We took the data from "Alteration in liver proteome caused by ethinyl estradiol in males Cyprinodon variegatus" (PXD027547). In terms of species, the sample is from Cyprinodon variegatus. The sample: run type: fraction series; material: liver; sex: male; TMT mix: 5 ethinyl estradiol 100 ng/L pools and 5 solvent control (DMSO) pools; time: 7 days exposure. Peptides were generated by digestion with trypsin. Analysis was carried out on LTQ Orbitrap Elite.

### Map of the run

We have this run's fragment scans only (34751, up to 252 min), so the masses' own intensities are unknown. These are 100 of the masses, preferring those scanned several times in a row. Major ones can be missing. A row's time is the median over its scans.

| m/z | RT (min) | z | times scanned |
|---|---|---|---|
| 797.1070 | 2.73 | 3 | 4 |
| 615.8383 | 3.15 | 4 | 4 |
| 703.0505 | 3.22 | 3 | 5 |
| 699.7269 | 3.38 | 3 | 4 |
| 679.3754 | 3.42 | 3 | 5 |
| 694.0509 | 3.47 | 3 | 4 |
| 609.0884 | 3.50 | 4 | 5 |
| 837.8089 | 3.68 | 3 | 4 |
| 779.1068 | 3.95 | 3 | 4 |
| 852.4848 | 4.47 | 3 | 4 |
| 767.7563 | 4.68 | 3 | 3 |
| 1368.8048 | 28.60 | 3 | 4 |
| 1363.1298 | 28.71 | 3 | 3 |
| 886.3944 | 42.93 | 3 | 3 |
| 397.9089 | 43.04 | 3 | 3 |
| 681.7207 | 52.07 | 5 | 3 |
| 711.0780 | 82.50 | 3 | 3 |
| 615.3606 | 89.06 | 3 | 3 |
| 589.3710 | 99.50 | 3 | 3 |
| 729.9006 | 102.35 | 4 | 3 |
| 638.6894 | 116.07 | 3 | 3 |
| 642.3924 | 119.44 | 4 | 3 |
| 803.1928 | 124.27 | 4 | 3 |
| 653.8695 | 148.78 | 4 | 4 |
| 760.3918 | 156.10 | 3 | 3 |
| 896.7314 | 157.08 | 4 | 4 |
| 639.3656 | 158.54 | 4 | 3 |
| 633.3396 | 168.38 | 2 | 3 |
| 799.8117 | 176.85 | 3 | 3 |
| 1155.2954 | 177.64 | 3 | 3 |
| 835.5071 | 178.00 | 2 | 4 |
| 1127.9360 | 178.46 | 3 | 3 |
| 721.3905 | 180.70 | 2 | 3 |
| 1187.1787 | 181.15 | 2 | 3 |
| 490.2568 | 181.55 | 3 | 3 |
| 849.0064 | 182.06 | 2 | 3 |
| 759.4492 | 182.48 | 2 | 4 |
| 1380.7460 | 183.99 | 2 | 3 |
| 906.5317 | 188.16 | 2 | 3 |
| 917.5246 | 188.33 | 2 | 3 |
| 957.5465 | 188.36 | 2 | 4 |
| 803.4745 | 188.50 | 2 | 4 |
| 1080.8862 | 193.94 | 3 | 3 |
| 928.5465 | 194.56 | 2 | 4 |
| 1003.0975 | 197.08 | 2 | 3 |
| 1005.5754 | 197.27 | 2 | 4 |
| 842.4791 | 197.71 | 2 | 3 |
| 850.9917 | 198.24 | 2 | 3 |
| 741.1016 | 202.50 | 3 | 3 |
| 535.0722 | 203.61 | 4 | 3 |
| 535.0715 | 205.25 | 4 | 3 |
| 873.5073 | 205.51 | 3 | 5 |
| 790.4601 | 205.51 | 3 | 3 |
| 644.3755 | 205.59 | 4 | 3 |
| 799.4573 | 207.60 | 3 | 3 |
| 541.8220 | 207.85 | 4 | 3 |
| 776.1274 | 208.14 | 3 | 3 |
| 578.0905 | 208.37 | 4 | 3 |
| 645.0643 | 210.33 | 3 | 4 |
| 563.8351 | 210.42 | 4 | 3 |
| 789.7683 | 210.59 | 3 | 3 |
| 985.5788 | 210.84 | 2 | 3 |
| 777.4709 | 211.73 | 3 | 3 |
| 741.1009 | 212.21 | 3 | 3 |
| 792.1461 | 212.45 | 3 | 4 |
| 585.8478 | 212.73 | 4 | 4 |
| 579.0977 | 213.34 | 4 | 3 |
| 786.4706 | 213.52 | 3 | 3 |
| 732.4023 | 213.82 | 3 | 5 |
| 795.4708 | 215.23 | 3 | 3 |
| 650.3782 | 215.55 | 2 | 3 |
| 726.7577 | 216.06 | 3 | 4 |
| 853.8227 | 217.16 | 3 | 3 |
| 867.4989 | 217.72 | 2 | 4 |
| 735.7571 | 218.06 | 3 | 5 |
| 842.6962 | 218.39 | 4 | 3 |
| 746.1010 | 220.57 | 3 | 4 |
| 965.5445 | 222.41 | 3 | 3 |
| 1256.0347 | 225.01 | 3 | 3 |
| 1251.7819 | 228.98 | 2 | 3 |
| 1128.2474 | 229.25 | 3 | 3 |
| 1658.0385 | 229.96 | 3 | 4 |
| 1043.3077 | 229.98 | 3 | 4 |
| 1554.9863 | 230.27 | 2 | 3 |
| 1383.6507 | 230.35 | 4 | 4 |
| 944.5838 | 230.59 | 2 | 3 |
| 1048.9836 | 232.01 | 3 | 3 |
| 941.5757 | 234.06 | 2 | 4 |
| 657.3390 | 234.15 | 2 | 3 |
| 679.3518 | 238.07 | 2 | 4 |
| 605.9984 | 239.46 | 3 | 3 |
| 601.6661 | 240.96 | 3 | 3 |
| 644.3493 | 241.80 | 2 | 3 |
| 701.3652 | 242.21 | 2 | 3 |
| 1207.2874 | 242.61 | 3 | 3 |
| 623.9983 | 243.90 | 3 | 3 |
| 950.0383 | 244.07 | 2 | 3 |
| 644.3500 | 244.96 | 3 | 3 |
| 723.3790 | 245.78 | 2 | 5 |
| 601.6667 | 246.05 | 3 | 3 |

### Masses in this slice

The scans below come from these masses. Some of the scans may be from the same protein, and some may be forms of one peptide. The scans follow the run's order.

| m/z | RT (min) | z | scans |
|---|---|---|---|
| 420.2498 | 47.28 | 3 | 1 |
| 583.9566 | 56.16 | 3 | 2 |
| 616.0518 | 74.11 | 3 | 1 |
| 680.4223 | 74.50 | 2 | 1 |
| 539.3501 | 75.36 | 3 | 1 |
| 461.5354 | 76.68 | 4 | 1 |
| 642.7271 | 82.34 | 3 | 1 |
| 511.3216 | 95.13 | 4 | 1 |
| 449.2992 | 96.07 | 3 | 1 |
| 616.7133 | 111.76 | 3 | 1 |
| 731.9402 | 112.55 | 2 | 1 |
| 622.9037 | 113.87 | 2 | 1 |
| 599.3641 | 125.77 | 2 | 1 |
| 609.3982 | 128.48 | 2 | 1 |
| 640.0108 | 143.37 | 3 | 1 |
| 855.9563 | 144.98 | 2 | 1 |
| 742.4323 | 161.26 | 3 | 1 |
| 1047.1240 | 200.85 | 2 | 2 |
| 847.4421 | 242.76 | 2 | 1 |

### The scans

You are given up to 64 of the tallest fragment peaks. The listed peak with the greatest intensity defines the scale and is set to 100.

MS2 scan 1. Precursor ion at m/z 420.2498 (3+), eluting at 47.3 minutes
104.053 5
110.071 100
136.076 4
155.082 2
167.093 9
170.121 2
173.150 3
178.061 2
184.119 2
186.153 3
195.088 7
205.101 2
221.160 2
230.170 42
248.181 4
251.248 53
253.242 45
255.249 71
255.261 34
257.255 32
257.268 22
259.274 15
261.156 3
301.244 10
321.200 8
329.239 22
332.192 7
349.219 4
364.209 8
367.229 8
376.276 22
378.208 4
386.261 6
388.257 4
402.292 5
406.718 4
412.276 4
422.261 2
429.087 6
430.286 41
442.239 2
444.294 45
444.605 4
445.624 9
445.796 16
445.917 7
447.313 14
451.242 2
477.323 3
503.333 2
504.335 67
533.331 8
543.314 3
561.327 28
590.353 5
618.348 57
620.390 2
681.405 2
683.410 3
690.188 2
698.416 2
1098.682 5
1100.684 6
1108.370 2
Match: (tmt)-VTMGHGAK(tmt)
Confidence in the match: very strong
Also possible: -
Protein: Cytosolic non-specific dipeptidase (A0A3Q2FMK7)
Ion assignments: y1 +K(tmt) = 376.276 | y2 +A = 447.313 | y3 +G = 504.335 | y4++ +H = 321.200 | y5 +G = 698.416 | b1 +(tmt)-V = 329.239 | b2 +T = 430.286 | b3 +M = 561.327 | b4 +G = 618.348 | b5++ +H = 378.208 | b6++ +G = 406.718 | b7++ +A = 442.239 | b2-H2O = 412.276 | b3-H2O = 543.314 | a1 = 301.244 | a2 = 402.292 | a3 = 533.331 | a4 = 590.353 | int(GH-CO) = 167.093 | int(GH) = 195.088 | imm(M) = 104.053 | imm(H) = 110.071 | intact tag = 230.170

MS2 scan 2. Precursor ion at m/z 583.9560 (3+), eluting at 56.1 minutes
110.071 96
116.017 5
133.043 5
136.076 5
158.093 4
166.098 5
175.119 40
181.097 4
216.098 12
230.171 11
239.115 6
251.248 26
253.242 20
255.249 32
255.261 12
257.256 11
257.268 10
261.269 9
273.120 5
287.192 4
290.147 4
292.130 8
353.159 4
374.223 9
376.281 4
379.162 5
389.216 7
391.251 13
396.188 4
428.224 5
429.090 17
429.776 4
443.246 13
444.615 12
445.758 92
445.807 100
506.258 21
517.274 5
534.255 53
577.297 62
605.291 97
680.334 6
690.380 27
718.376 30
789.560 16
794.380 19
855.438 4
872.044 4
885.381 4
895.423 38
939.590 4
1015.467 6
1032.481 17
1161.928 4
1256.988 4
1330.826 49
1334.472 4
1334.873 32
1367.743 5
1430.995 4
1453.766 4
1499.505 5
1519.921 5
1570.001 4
Match: (tmt)-GSC(cam)AIHTNYQVDR
Confidence in the match: very strong
Also possible: -
Protein: Fibrinogen alpha chain-like (A0A3Q2DFV0)
Ion assignments: y1 +R = 175.119 | y2 +D = 290.147 | y3 +V = 389.216 | y4 +Q = 517.274 | y5 +Y = 680.334 | y6 +N = 794.380 | y7 +T = 895.423 | y8 +H = 1032.481 | b1 +(tmt)-G = 287.192 | b2 +S = 374.223 | b3 +C(cam) = 534.255 | b4 +A = 605.291 | b5 +I = 718.376 | b6 +H = 855.438 | b6++ = 428.224 | y1-NH3 = 158.093 | y2-NH3 = 273.120 | y8-NH3 = 1015.467 | a3 = 506.258 | a4 = 577.297 | a5 = 690.380 | int(TN) = 216.098 | int(HT) = 239.115 | int(YQ) = 292.130 | int(HTN) = 353.159 | int(TNY) = 379.162 | imm(H) = 110.071 | imm(C(cam)) = 133.043 | imm(Y) = 136.076 | intact tag = 230.171

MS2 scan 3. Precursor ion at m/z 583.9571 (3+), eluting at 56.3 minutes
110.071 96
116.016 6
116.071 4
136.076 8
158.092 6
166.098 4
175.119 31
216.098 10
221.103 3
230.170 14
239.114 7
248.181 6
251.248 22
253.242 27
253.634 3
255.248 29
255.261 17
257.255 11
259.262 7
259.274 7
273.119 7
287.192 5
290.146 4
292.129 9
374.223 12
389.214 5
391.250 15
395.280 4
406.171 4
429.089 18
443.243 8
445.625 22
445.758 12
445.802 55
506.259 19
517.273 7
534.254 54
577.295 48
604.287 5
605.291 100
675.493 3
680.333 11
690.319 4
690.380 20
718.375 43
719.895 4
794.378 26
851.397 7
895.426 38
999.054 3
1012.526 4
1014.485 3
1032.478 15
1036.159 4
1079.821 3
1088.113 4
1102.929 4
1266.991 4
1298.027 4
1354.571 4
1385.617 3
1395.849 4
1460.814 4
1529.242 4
The same precursor as scan 2 and at about the same time. Shared peaks include that scan's y1, y2, y3, y4, y5, y6, y7 and y8.
Match: (tmt)-GSC(cam)AIHTNYQVDR
Confidence in the match: very strong
Also possible: -
Protein: Fibrinogen alpha chain-like (A0A3Q2DFV0)
Ion assignments: y1 +R = 175.119 | y2 +D = 290.146 | y3 +V = 389.214 | y4 +Q = 517.273 | y5 +Y = 680.333 | y6 +N = 794.378 | y7 +T = 895.426 | y8 +H = 1032.478 | b1 +(tmt)-G = 287.192 | b2 +S = 374.223 | b3 +C(cam) = 534.254 | b4 +A = 605.291 | b5 +I = 718.375 | y1-NH3 = 158.092 | y2-NH3 = 273.119 | a3 = 506.259 | a4 = 577.295 | a5 = 690.380 | int(TN) = 216.098 | int(HT-H2O) = 221.103 | int(HT) = 239.114 | int(YQ) = 292.129 | int(NYQ) = 406.171 | imm(H) = 110.071 | imm(Y) = 136.076 | intact tag = 230.170

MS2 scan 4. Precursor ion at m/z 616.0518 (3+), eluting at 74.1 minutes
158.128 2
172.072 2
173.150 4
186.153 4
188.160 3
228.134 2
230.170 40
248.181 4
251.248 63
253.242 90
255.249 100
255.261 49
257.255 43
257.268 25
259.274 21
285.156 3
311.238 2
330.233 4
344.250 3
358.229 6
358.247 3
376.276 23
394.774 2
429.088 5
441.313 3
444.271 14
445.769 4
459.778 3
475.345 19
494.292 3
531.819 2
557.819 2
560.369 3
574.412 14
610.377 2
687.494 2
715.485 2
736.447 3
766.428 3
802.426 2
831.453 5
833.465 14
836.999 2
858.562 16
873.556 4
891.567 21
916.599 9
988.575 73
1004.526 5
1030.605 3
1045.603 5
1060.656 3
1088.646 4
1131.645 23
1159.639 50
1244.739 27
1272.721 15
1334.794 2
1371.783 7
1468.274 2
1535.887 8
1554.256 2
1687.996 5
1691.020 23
Match: (tmt)-QK(tmt)TGN(deam)GNIVVK(tmt)
Confidence in the match: very strong
Also possible: -
Protein: Si:ch211-107o10.3 (A0A3Q2D4U4)
Ion assignments: y1 +K(tmt) = 376.276 | y2 +V = 475.345 | y3 +V = 574.412 | y4 +I = 687.494 | y4++ = 344.250 | y6 +GN = 858.562 | y8 +GN(deam) = 1030.605 | y9 +T = 1131.645 | b1 +(tmt)-Q = 358.229 | b2 +K(tmt) = 715.485 | b2++ = 358.247 | b4 +TG = 873.556 | b5 +N(deam) = 988.575 | b6 +G = 1045.603 | b7 +N = 1159.639 | b8 +I = 1272.721 | b9 +V = 1371.783 | y9-NH3++ = 557.819 | y10-NH3++ = 736.447 | a1 = 330.233 | a8 = 1244.739 | prec-NH3+++ = 610.377 | int(GNI) = 285.156 | intact tag = 230.170

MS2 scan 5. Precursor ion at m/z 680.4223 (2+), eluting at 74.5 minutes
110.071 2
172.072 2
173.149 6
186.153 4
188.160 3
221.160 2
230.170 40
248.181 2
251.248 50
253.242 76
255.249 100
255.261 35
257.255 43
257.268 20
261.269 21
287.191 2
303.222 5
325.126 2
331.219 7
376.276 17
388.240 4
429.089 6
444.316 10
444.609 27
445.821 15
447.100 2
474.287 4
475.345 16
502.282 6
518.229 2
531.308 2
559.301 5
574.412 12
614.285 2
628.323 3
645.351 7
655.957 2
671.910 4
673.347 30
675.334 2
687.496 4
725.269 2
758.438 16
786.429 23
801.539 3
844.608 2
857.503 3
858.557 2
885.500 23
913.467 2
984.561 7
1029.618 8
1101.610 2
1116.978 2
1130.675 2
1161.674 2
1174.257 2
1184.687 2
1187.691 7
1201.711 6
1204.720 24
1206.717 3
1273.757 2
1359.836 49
Against scan 4, this peptide measures about 486.30 Da lighter. Shared peaks include scan 4's y1, y2, y3, y4 and y6. Shifted by that mass: that scan's b5 to 502.282 (b3 here), b6 to 559.301 (b4 here), b7 to 673.347 (b5 here), b8 to 786.429 (b6 here), b9 to 885.500 (b7 here).
Match: (tmt)-TGNGNIVVK(tmt)
Confidence in the match: very strong
Also possible: -
Protein: Si:ch211-107o10.3 (A0A3Q2D4U4)
Ion assignments: y1 +K(tmt) = 376.276 | y2 +V = 475.345 | y3 +V = 574.412 | y4 +I = 687.496 | y5 +N = 801.539 | y6 +G = 858.557 | y8 +GN = 1029.618 | b1 +(tmt)-T = 331.219 | b2 +G = 388.240 | b3 +N = 502.282 | b4 +G = 559.301 | b5 +N = 673.347 | b6 +I = 786.429 | b7 +V = 885.500 | b8 +V = 984.561 | a1 = 303.222 | a3 = 474.287 | a4 = 531.308 | a5 = 645.351 | a6 = 758.438 | a7 = 857.503 | prec-NH3++ = 671.910 | prec = 1359.836 | intact tag = 230.170

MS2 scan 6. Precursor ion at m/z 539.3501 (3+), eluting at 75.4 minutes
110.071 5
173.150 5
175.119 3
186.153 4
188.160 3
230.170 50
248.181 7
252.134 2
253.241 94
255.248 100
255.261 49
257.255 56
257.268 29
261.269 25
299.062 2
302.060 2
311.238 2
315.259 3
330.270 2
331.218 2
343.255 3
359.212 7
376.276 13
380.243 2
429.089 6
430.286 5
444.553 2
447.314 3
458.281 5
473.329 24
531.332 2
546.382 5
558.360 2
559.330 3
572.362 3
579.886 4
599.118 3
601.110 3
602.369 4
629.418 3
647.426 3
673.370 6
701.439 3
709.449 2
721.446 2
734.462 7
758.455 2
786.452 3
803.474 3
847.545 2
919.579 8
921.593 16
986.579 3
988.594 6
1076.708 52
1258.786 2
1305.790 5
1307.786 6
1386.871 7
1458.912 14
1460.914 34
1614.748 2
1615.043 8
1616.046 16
Match: (tmt)-EVTNLK(tmt)PK(tmt)
Confidence in the match: strong
Also possible: -
Protein: Transcription elongation factor SPT5 (A0A3Q2GE59)
Ion assignments: y1 +K(tmt) = 376.276 | y2 +P = 473.329 | y6++ = 579.886 | y7++ +V = 629.418 | b1 +(tmt)-E = 359.212 | b2 +V = 458.281 | b3 +T = 559.330 | b4 +N = 673.370 | b5 +L = 786.452 | b6++ +K(tmt) = 572.362 | a1 = 331.218 | a2 = 430.286 | a3 = 531.332 | intact tag = 230.170

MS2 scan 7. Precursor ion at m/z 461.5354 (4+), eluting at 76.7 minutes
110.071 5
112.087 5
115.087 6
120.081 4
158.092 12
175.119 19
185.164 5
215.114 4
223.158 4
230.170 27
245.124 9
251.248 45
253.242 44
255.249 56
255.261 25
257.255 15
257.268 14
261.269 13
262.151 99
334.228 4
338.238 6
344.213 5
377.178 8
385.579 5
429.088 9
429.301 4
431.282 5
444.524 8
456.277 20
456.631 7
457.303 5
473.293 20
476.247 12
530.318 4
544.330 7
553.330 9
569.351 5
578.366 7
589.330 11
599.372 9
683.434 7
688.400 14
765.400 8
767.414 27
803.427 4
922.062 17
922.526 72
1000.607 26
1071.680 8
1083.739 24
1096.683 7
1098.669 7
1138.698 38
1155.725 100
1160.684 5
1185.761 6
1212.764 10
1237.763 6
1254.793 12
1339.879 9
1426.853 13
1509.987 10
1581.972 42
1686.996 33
Match: (tmt)-SRPLK(tmt)DVIVDSR
Confidence in the match: very strong
Also possible: -
Protein: Fibrinogen alpha chain-like (A0A3Q2DFV0)
Ion assignments: y1 +R = 175.119 | y2 +S = 262.151 | y3 +D = 377.178 | y4 +V = 476.247 | y5 +I = 589.330 | y6 +V = 688.400 | y7 +D = 803.427 | y8 +K(tmt) = 1160.684 | b4 = 683.434 | b6 +K(tmt)D = 1155.725 | b6++ = 578.366 | b7 +V = 1254.793 | b8+++ +I = 456.631 | b10 +VD = 1581.972 | y1-NH3 = 158.092 | y2-NH3 = 245.124 | b2-NH3 = 456.277 | b3-NH3 = 553.330 | b6-NH3 = 1138.698 | b7-NH3 = 1237.763 | prec++ = 922.062 | int(K(tmt)D) = 473.293 | imm(R-NH3) = 112.087 | intact tag = 230.170

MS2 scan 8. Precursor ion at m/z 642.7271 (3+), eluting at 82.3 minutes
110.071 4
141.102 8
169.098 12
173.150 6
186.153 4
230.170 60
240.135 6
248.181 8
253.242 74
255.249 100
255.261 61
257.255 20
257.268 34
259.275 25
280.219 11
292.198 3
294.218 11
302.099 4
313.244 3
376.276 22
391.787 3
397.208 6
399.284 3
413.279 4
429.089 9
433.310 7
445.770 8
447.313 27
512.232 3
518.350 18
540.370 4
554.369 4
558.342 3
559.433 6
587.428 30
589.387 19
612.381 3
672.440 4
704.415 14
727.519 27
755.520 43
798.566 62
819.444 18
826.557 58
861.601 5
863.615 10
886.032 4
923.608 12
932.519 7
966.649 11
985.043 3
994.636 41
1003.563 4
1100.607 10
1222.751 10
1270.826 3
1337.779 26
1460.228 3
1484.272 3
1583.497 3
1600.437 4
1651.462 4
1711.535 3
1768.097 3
Match: (tmt)-K(tmt)PAAPALDDAAAK(tmt)
Confidence in the match: very strong
Also possible: -
Protein: Si:ch211-107o10.3 (A0A3Q2D4U4)
Ion assignments: y1 +K(tmt) = 376.276 | y2 +A = 447.313 | y3 +A = 518.350 | y4 +A = 589.387 | y5 +D = 704.415 | y6 +D = 819.444 | y7 +L = 932.519 | y8 +A = 1003.563 | y9 +P = 1100.607 | b1 +(tmt)-K(tmt) = 587.428 | b1++ = 294.218 | b3 +PA = 755.520 | b4 +A = 826.557 | b5 +P = 923.608 | b6 +A = 994.636 | b7++ +L = 554.369 | b8 +D = 1222.751 | b9 +D = 1337.779 | a1 = 559.433 | a3 = 727.519 | a6 = 966.649 | int(PAA) = 240.135 | int(DDA) = 302.099 | int(PALD) = 397.208 | int(PALDD) = 512.232 | intact tag = 230.170

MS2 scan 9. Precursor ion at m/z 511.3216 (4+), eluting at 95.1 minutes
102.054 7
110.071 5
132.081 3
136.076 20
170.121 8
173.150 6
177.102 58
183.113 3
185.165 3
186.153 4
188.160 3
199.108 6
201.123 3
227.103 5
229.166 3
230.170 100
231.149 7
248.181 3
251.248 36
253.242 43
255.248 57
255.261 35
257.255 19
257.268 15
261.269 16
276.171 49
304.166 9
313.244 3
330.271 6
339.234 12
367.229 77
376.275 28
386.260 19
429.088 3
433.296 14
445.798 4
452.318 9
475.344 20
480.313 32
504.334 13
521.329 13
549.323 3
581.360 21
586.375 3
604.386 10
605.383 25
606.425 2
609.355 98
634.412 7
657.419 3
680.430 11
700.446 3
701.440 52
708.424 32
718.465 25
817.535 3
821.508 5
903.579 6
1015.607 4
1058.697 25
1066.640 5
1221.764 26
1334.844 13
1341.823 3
Match: (tmt)-HLEVLYK(tmt)PEVK(tmt)
Confidence in the match: very strong
Also possible: -
Protein: Cell adhesion molecule 1 (A0A3Q2EFC9)
Ion assignments: y1 +K(tmt) = 376.275 | y2 +V = 475.344 | y3 +E = 604.386 | y4 +P = 701.440 | y5 +K(tmt) = 1058.697 | y6 +Y = 1221.764 | y7 +L = 1334.844 | b1 +(tmt)-H = 367.229 | b2 +L = 480.313 | b3 +E = 609.355 | b4 +V = 708.424 | b5 +L = 821.508 | b7 +YK(tmt) = 1341.823 | y3-H2O = 586.375 | a1 = 339.234 | a2 = 452.318 | a3 = 581.360 | a4 = 680.430 | int(PE-CO) = 199.108 | int(PE) = 227.103 | int(YK(tmt)) = 521.329 | int(LYK(tmt)) = 634.412 | imm(E) = 102.054 | imm(H) = 110.071 | imm(Y) = 136.076 | intact tag = 230.170

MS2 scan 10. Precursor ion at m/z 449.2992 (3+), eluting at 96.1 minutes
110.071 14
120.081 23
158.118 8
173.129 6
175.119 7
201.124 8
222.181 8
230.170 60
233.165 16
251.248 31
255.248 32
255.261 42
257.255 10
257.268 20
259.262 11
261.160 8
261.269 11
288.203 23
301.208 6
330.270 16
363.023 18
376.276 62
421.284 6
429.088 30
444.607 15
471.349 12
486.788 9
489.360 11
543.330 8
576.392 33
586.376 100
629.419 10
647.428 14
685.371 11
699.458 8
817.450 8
Match: K(tmt)LDLASLK(tmt)
Confidence in the match: strong
Also possible: (tmt)-KLDLASLK(tmt) (very weak)
The doubt is over which residue is modified.
Protein: Si:ch211-107o10.3 (A0A3Q2D4U4)
Ion assignments for the first candidate: y1 +K(tmt) = 376.276 | y2 +L = 489.360 | y3 +S = 576.392 | y4 +A = 647.428 | b2 +K(tmt)L = 471.349 | b3 +D = 586.376 | b4 +L = 699.458 | y4-H2O = 629.419 | a1 = 330.270 | intact tag = 230.170

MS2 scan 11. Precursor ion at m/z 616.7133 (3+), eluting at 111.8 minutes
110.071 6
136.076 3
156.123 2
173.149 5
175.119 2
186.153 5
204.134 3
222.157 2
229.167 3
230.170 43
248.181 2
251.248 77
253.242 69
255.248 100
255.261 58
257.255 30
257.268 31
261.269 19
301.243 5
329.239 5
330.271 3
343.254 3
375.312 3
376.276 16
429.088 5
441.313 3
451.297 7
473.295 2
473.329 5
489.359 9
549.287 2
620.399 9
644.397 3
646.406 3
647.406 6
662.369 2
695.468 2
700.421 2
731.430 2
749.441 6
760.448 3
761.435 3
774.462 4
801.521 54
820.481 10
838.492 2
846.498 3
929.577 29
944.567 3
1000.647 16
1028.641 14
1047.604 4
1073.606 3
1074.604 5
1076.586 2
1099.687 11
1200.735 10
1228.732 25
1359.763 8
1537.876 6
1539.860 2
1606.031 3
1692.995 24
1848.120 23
Match: (tmt)-VK(tmt)DQVAEMLK(tmt)
Confidence in the match: very strong
Also possible: -
Protein: Fibrinogen alpha chain-like (A0A3Q2DFV0)
Ion assignments: y1 +K(tmt) = 376.276 | y2 +L = 489.359 | y3 +M = 620.399 | y4 +E = 749.441 | y5 +A = 820.481 | y7 +QV = 1047.604 | y9++ +K(tmt)D = 760.448 | b1 +(tmt)-V = 329.239 | b3 +K(tmt)D = 801.521 | b4 +Q = 929.577 | b5 +V = 1028.641 | b6 +A = 1099.687 | b7 +E = 1228.732 | b8 +M = 1359.763 | y4-H2O = 731.430 | a1 = 301.243 | a5 = 1000.647 | a7 = 1200.735 | prec = 1848.120 | int(K(tmt)DQV) = 700.421 | intact tag = 230.170

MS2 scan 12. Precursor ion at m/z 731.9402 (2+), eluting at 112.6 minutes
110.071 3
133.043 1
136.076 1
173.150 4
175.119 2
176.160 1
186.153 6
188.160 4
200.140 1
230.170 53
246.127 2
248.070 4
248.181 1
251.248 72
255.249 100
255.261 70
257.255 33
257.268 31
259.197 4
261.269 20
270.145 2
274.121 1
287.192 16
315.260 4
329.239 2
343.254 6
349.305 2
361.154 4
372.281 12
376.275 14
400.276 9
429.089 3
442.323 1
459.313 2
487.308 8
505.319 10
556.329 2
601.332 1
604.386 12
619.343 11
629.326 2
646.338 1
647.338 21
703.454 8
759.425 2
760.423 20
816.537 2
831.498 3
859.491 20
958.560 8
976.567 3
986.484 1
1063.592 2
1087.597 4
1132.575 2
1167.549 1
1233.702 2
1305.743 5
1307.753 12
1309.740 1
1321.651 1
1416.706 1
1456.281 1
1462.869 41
Match: (tmt)-GISC(cam)LVVEK(tmt)
Confidence in the match: very strong
Also possible: -
Protein: Isobutyryl-CoA dehydrogenase, mitochondrial (A0A3Q2CB17)
Ion assignments: y1 +K(tmt) = 376.275 | y2 +E = 505.319 | y3 +V = 604.386 | y4 +V = 703.454 | y5 +L = 816.537 | y6 +C(cam) = 976.567 | y7 +S = 1063.592 | b1 +(tmt)-G = 287.192 | b2 +I = 400.276 | b3 +S = 487.308 | b4 +C(cam) = 647.338 | b5 +L = 760.423 | b6 +V = 859.491 | b7 +V = 958.560 | b8 +E = 1087.597 | b4-H2O = 629.326 | a1 = 259.197 | a2 = 372.281 | a3 = 459.313 | a4 = 619.343 | a6 = 831.498 | prec = 1462.869 | int(ISC(cam)) = 361.154 | imm(C(cam)) = 133.043 | intact tag = 230.170

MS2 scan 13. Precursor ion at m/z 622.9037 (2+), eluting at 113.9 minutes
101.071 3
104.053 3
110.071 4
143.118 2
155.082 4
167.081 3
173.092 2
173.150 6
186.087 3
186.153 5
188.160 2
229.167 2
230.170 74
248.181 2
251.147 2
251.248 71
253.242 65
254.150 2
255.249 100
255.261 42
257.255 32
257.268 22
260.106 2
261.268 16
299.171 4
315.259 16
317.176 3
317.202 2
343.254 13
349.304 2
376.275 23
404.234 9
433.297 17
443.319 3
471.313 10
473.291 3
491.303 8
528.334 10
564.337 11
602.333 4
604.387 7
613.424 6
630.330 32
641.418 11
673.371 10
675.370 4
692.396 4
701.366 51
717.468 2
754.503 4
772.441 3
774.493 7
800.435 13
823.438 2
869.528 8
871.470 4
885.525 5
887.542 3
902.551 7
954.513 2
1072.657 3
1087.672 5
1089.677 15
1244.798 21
Match: (tmt)-IQGLIDK(tmt)
Confidence in the match: very strong
Also possible: -
Protein: Fibrinogen alpha chain-like (A0A3Q2DFV0)
Ion assignments: y1 +K(tmt) = 376.275 | y2 +D = 491.303 | y3 +I = 604.387 | y4 +L = 717.468 | y5 +G = 774.493 | y6 +Q = 902.551 | b1 +(tmt)-I = 343.254 | b2 +Q = 471.313 | b3 +G = 528.334 | b4 +L = 641.418 | b5 +I = 754.503 | b6 +D = 869.528 | y2-H2O = 473.291 | y6-NH3 = 885.525 | a1 = 315.259 | a2 = 443.319 | a4 = 613.424 | prec = 1244.798 | imm(Q) = 101.071 | intact tag = 230.170
Probably mixed in: (tmt)-SSPEAVATAMQMGK(tmt) (3+, m/z 622.67): b2 = 404.234 | y2 = 433.297 | y3 = 564.337 | b4 = 630.330 | y4 = 692.396 | b5 = 701.366 | b6 = 800.435 | y5 = 823.438 | b7 = 871.470

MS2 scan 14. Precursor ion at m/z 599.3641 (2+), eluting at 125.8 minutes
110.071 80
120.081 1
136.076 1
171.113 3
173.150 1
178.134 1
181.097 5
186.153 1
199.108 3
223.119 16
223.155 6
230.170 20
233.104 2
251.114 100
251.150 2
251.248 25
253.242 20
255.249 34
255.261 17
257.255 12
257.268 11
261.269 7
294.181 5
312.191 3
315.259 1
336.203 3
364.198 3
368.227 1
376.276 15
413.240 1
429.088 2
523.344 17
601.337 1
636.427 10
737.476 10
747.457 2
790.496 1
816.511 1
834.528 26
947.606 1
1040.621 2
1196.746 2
Match: (ac)-AHLPTLFK(tmt)
Confidence in the match: very strong
Also possible: -
Protein: Cytosolic non-specific dipeptidase (A0A3Q2FMK7)
Ion assignments: y1 +K(tmt) = 376.276 | y2 +F = 523.344 | y3 +L = 636.427 | y4 +T = 737.476 | y5 +P = 834.528 | y6 +L = 947.606 | b2 +(ac)-AH = 251.114 | b3 +L = 364.198 | y5-H2O = 816.511 | b2-H2O = 233.104 | a2 = 223.119 | a3 = 336.203 | int(PT-CO) = 171.113 | int(PT-H2O) = 181.097 | int(PT) = 199.108 | int(HL-CO) = 223.155 | int(HL) = 251.150 | int(LPT-H2O) = 294.181 | int(LPT) = 312.191 | imm(H) = 110.071 | imm(F) = 120.081 | intact tag = 230.170

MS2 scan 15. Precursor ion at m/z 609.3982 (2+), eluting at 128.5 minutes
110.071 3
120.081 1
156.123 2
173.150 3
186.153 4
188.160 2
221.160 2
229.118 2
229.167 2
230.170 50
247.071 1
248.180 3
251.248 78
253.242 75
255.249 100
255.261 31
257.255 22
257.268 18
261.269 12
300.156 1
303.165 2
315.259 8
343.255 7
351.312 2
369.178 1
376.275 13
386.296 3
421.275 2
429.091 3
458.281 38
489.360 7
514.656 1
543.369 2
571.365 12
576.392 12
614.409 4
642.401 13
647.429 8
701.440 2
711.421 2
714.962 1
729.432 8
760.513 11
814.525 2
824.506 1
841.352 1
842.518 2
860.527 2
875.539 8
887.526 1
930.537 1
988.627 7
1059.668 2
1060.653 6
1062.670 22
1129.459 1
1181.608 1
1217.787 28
Relative to scan 10, this peptide measures about 128.09 Da lighter. The peaks in common include scan 10's y1, y2, y3 and y4. Moved by the same mass: that scan's b2 to 343.255 (b1 here), b3 to 458.281 (b2 here), b4 to 571.365 (b3 here).
Match: (tmt)-LDLASLK(tmt)
Confidence in the match: very strong
Also possible: -
Protein: Si:ch211-107o10.3 (A0A3Q2D4U4)
Ion assignments: y1 +K(tmt) = 376.275 | y2 +L = 489.360 | y3 +S = 576.392 | y4 +A = 647.429 | y5 +L = 760.513 | y6 +D = 875.539 | b1 +(tmt)-L = 343.255 | b2 +D = 458.281 | b3 +L = 571.365 | b4 +A = 642.401 | b5 +S = 729.432 | b6 +L = 842.518 | b5-H2O = 711.421 | b6-H2O = 824.506 | a1 = 315.259 | a3 = 543.369 | a4 = 614.409 | a5 = 701.440 | a6 = 814.525 | prec = 1217.787 | int(DLA) = 300.156 | intact tag = 230.170

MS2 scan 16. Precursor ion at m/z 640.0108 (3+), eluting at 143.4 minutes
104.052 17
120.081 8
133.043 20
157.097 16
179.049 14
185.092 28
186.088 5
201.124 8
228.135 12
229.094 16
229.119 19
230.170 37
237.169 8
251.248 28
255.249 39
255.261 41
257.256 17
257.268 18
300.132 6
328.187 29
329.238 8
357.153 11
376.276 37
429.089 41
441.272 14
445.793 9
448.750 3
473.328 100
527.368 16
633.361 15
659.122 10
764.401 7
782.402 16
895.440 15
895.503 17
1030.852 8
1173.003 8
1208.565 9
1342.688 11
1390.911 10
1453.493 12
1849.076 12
Match: LDVLINNAGIMMC(cam)PK(tmt)
Confidence in the match: very strong
Also possible: -
Protein: Si:ch211-107o10.3 (A0A3Q2D4U4)
Ion assignments: y1 +K(tmt) = 376.276 | y2 +P = 473.328 | y2++ = 237.169 | y3 +C(cam) = 633.361 | y4 +M = 764.401 | y5 +M = 895.440 | b2 +LD = 229.119 | b3 +V = 328.187 | b4 +L = 441.272 | a2 = 201.124 | int(NNA) = 300.132 | int(NNAG) = 357.153 | imm(M) = 104.052 | imm(C(cam)) = 133.043 | intact tag = 230.170

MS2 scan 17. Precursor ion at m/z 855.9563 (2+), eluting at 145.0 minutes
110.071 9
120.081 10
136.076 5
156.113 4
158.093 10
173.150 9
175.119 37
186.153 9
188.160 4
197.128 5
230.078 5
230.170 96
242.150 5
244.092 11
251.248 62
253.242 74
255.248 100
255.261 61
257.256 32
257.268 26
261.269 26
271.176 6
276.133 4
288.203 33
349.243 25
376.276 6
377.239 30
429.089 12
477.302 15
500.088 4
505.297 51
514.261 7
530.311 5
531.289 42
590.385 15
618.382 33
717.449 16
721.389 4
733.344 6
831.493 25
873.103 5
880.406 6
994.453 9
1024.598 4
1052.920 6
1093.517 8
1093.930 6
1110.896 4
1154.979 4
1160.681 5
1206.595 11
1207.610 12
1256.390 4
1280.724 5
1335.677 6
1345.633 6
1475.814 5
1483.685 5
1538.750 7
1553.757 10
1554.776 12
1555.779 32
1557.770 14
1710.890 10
Match: (tmt)-FQLVNFSDNELR
Confidence in the match: very strong
Also possible: -
Protein: Cell adhesion molecule 1 (A0A3Q2EFC9)
Ion assignments: y1 +R = 175.119 | y2 +L = 288.203 | y4 +NE = 531.289 | y6 +SD = 733.344 | y7 +F = 880.406 | y8 +N = 994.453 | y9 +V = 1093.517 | y10 +L = 1206.595 | b1 +(tmt)-F = 377.239 | b2 +Q = 505.297 | b3 +L = 618.382 | b4 +V = 717.449 | b5 +N = 831.493 | y1-NH3 = 158.093 | y2-NH3 = 271.176 | y4-NH3 = 514.261 | a1 = 349.243 | a2 = 477.302 | a3 = 590.385 | prec = 1710.890 | imm(F) = 120.081 | intact tag = 230.170

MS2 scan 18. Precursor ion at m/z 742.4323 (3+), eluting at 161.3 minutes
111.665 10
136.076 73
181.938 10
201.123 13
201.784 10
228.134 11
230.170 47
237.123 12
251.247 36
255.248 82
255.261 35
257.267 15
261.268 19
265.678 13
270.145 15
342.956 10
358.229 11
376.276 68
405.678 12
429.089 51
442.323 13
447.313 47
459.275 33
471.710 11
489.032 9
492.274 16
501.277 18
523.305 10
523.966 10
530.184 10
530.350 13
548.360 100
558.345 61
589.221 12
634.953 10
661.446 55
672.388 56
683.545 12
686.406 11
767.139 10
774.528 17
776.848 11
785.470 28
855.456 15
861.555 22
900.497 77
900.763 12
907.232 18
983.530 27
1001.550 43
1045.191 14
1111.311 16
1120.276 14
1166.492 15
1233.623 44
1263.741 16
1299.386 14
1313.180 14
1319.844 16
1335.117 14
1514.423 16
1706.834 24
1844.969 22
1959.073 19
Match: (tmt)-QTVNLDTYSLSLLTAK(tmt)
Confidence in the match: very strong
Also possible: -
Protein: Drebrin-like protein A (A0A3Q2EJ72)
Ion assignments: y1 +K(tmt) = 376.276 | y2 +A = 447.313 | y3 +T = 548.360 | y4 +L = 661.446 | y5 +L = 774.528 | y6 +S = 861.555 | b1 +(tmt)-Q = 358.229 | b2 +T = 459.275 | b3 +V = 558.345 | b4 +N = 672.388 | b5 +L = 785.470 | b6 +D = 900.497 | b7 +T = 1001.550 | y3-H2O++ = 265.678 | b7-H2O = 983.530 | b9-H2O = 1233.623 | a3 = 530.350 | int(TV) = 201.123 | int(NL) = 228.134 | imm(Y) = 136.076 | intact tag = 230.170

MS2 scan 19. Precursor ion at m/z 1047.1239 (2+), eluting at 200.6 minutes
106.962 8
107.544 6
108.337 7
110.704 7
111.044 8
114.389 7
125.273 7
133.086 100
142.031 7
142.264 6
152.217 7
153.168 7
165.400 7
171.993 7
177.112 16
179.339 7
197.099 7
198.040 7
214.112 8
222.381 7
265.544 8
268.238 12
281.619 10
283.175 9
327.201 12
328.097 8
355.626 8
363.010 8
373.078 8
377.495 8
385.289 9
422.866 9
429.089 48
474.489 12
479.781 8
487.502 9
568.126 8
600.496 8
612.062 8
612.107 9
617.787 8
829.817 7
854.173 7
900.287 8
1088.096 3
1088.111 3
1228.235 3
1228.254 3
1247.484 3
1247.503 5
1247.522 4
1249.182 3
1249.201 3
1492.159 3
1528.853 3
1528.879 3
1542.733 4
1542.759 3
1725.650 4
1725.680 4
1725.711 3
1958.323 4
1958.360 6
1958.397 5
Match: no reliable match

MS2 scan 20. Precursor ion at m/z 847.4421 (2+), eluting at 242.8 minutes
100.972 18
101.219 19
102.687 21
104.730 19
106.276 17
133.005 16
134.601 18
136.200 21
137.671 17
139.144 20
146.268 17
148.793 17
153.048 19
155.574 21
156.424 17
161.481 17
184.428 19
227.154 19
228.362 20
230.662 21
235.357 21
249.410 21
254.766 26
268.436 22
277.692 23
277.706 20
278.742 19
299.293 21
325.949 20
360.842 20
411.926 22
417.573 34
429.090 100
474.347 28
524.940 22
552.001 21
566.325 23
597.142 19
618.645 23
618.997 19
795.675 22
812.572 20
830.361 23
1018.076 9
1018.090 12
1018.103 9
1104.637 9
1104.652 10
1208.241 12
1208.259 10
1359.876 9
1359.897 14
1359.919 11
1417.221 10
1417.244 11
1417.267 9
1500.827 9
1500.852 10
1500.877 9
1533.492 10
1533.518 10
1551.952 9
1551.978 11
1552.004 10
Match: no reliable match

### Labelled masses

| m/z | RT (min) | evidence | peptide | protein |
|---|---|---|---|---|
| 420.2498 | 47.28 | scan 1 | (tmt)-VTMGHGAK(tmt) | Cytosolic non-specific dipeptidase (A0A3Q2FMK7) |
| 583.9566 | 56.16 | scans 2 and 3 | (tmt)-GSC(cam)AIHTNYQVDR | Fibrinogen alpha chain-like (A0A3Q2DFV0) |
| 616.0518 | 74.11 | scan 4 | (tmt)-QK(tmt)TGN(deam)GNIVVK(tmt) | Si:ch211-107o10.3 (A0A3Q2D4U4) |
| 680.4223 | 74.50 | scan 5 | (tmt)-TGNGNIVVK(tmt) | Si:ch211-107o10.3 (A0A3Q2D4U4) |
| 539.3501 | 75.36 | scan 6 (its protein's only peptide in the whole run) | (tmt)-EVTNLK(tmt)PK(tmt) | Transcription elongation factor SPT5 (A0A3Q2GE59) (rests on one peptide) |
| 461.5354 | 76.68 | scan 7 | (tmt)-SRPLK(tmt)DVIVDSR | Fibrinogen alpha chain-like (A0A3Q2DFV0) |
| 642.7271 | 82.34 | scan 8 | (tmt)-K(tmt)PAAPALDDAAAK(tmt) | Si:ch211-107o10.3 (A0A3Q2D4U4) |
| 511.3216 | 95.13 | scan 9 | (tmt)-HLEVLYK(tmt)PEVK(tmt) | Cell adhesion molecule 1 (A0A3Q2EFC9) |
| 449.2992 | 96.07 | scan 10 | K(tmt)LDLASLK(tmt) (site uncertain) | Si:ch211-107o10.3 (A0A3Q2D4U4) |
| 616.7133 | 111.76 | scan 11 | (tmt)-VK(tmt)DQVAEMLK(tmt) | Fibrinogen alpha chain-like (A0A3Q2DFV0) |
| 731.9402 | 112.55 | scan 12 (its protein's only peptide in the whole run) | (tmt)-GISC(cam)LVVEK(tmt) | Isobutyryl-CoA dehydrogenase, mitochondrial (A0A3Q2CB17) (rests on one peptide) |
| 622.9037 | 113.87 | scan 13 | (tmt)-IQGLIDK(tmt) | Fibrinogen alpha chain-like (A0A3Q2DFV0) |
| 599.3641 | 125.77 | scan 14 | (ac)-AHLPTLFK(tmt) | Cytosolic non-specific dipeptidase (A0A3Q2FMK7) |
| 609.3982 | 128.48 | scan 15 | (tmt)-LDLASLK(tmt) | Si:ch211-107o10.3 (A0A3Q2D4U4) |
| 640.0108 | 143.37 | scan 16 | LDVLINNAGIMMC(cam)PK(tmt) | Si:ch211-107o10.3 (A0A3Q2D4U4) |
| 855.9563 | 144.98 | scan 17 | (tmt)-FQLVNFSDNELR | Cell adhesion molecule 1 (A0A3Q2EFC9) |
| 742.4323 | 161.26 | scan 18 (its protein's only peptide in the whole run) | (tmt)-QTVNLDTYSLSLLTAK(tmt) | Drebrin-like protein A (A0A3Q2EJ72) (rests on one peptide) |
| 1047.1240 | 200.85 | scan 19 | likely an ethoxylated polymer, one of a series 44.026 Da apart in neutral mass | - |
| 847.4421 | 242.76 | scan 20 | not assigned | - |

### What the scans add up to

- Scans 1 and 14: 2 peptides of Cytosolic non-specific dipeptidase (A0A3Q2FMK7). These scans cover residues 2-9 and 376-383 of its 474 residues.
- Scans 2, 3, 7, 11 and 13: 4 peptides of Fibrinogen alpha chain-like (A0A3Q2DFV0). These scans cover residues 37-43, 126-135, 149-161 and 193-204 of its 380 residues.
- Scans 4, 5, 8, 10, 15 and 16: 6 peptides of Si:ch211-107o10.3 (A0A3Q2D4U4). These scans cover residues 18-36, 52-66 and 227-239 of its 252 residues.
- Scans 9 and 17: 2 peptides of Cell adhesion molecule 1 (A0A3Q2EFC9). These scans cover residues 88-99 and 227-237 of its 403 residues.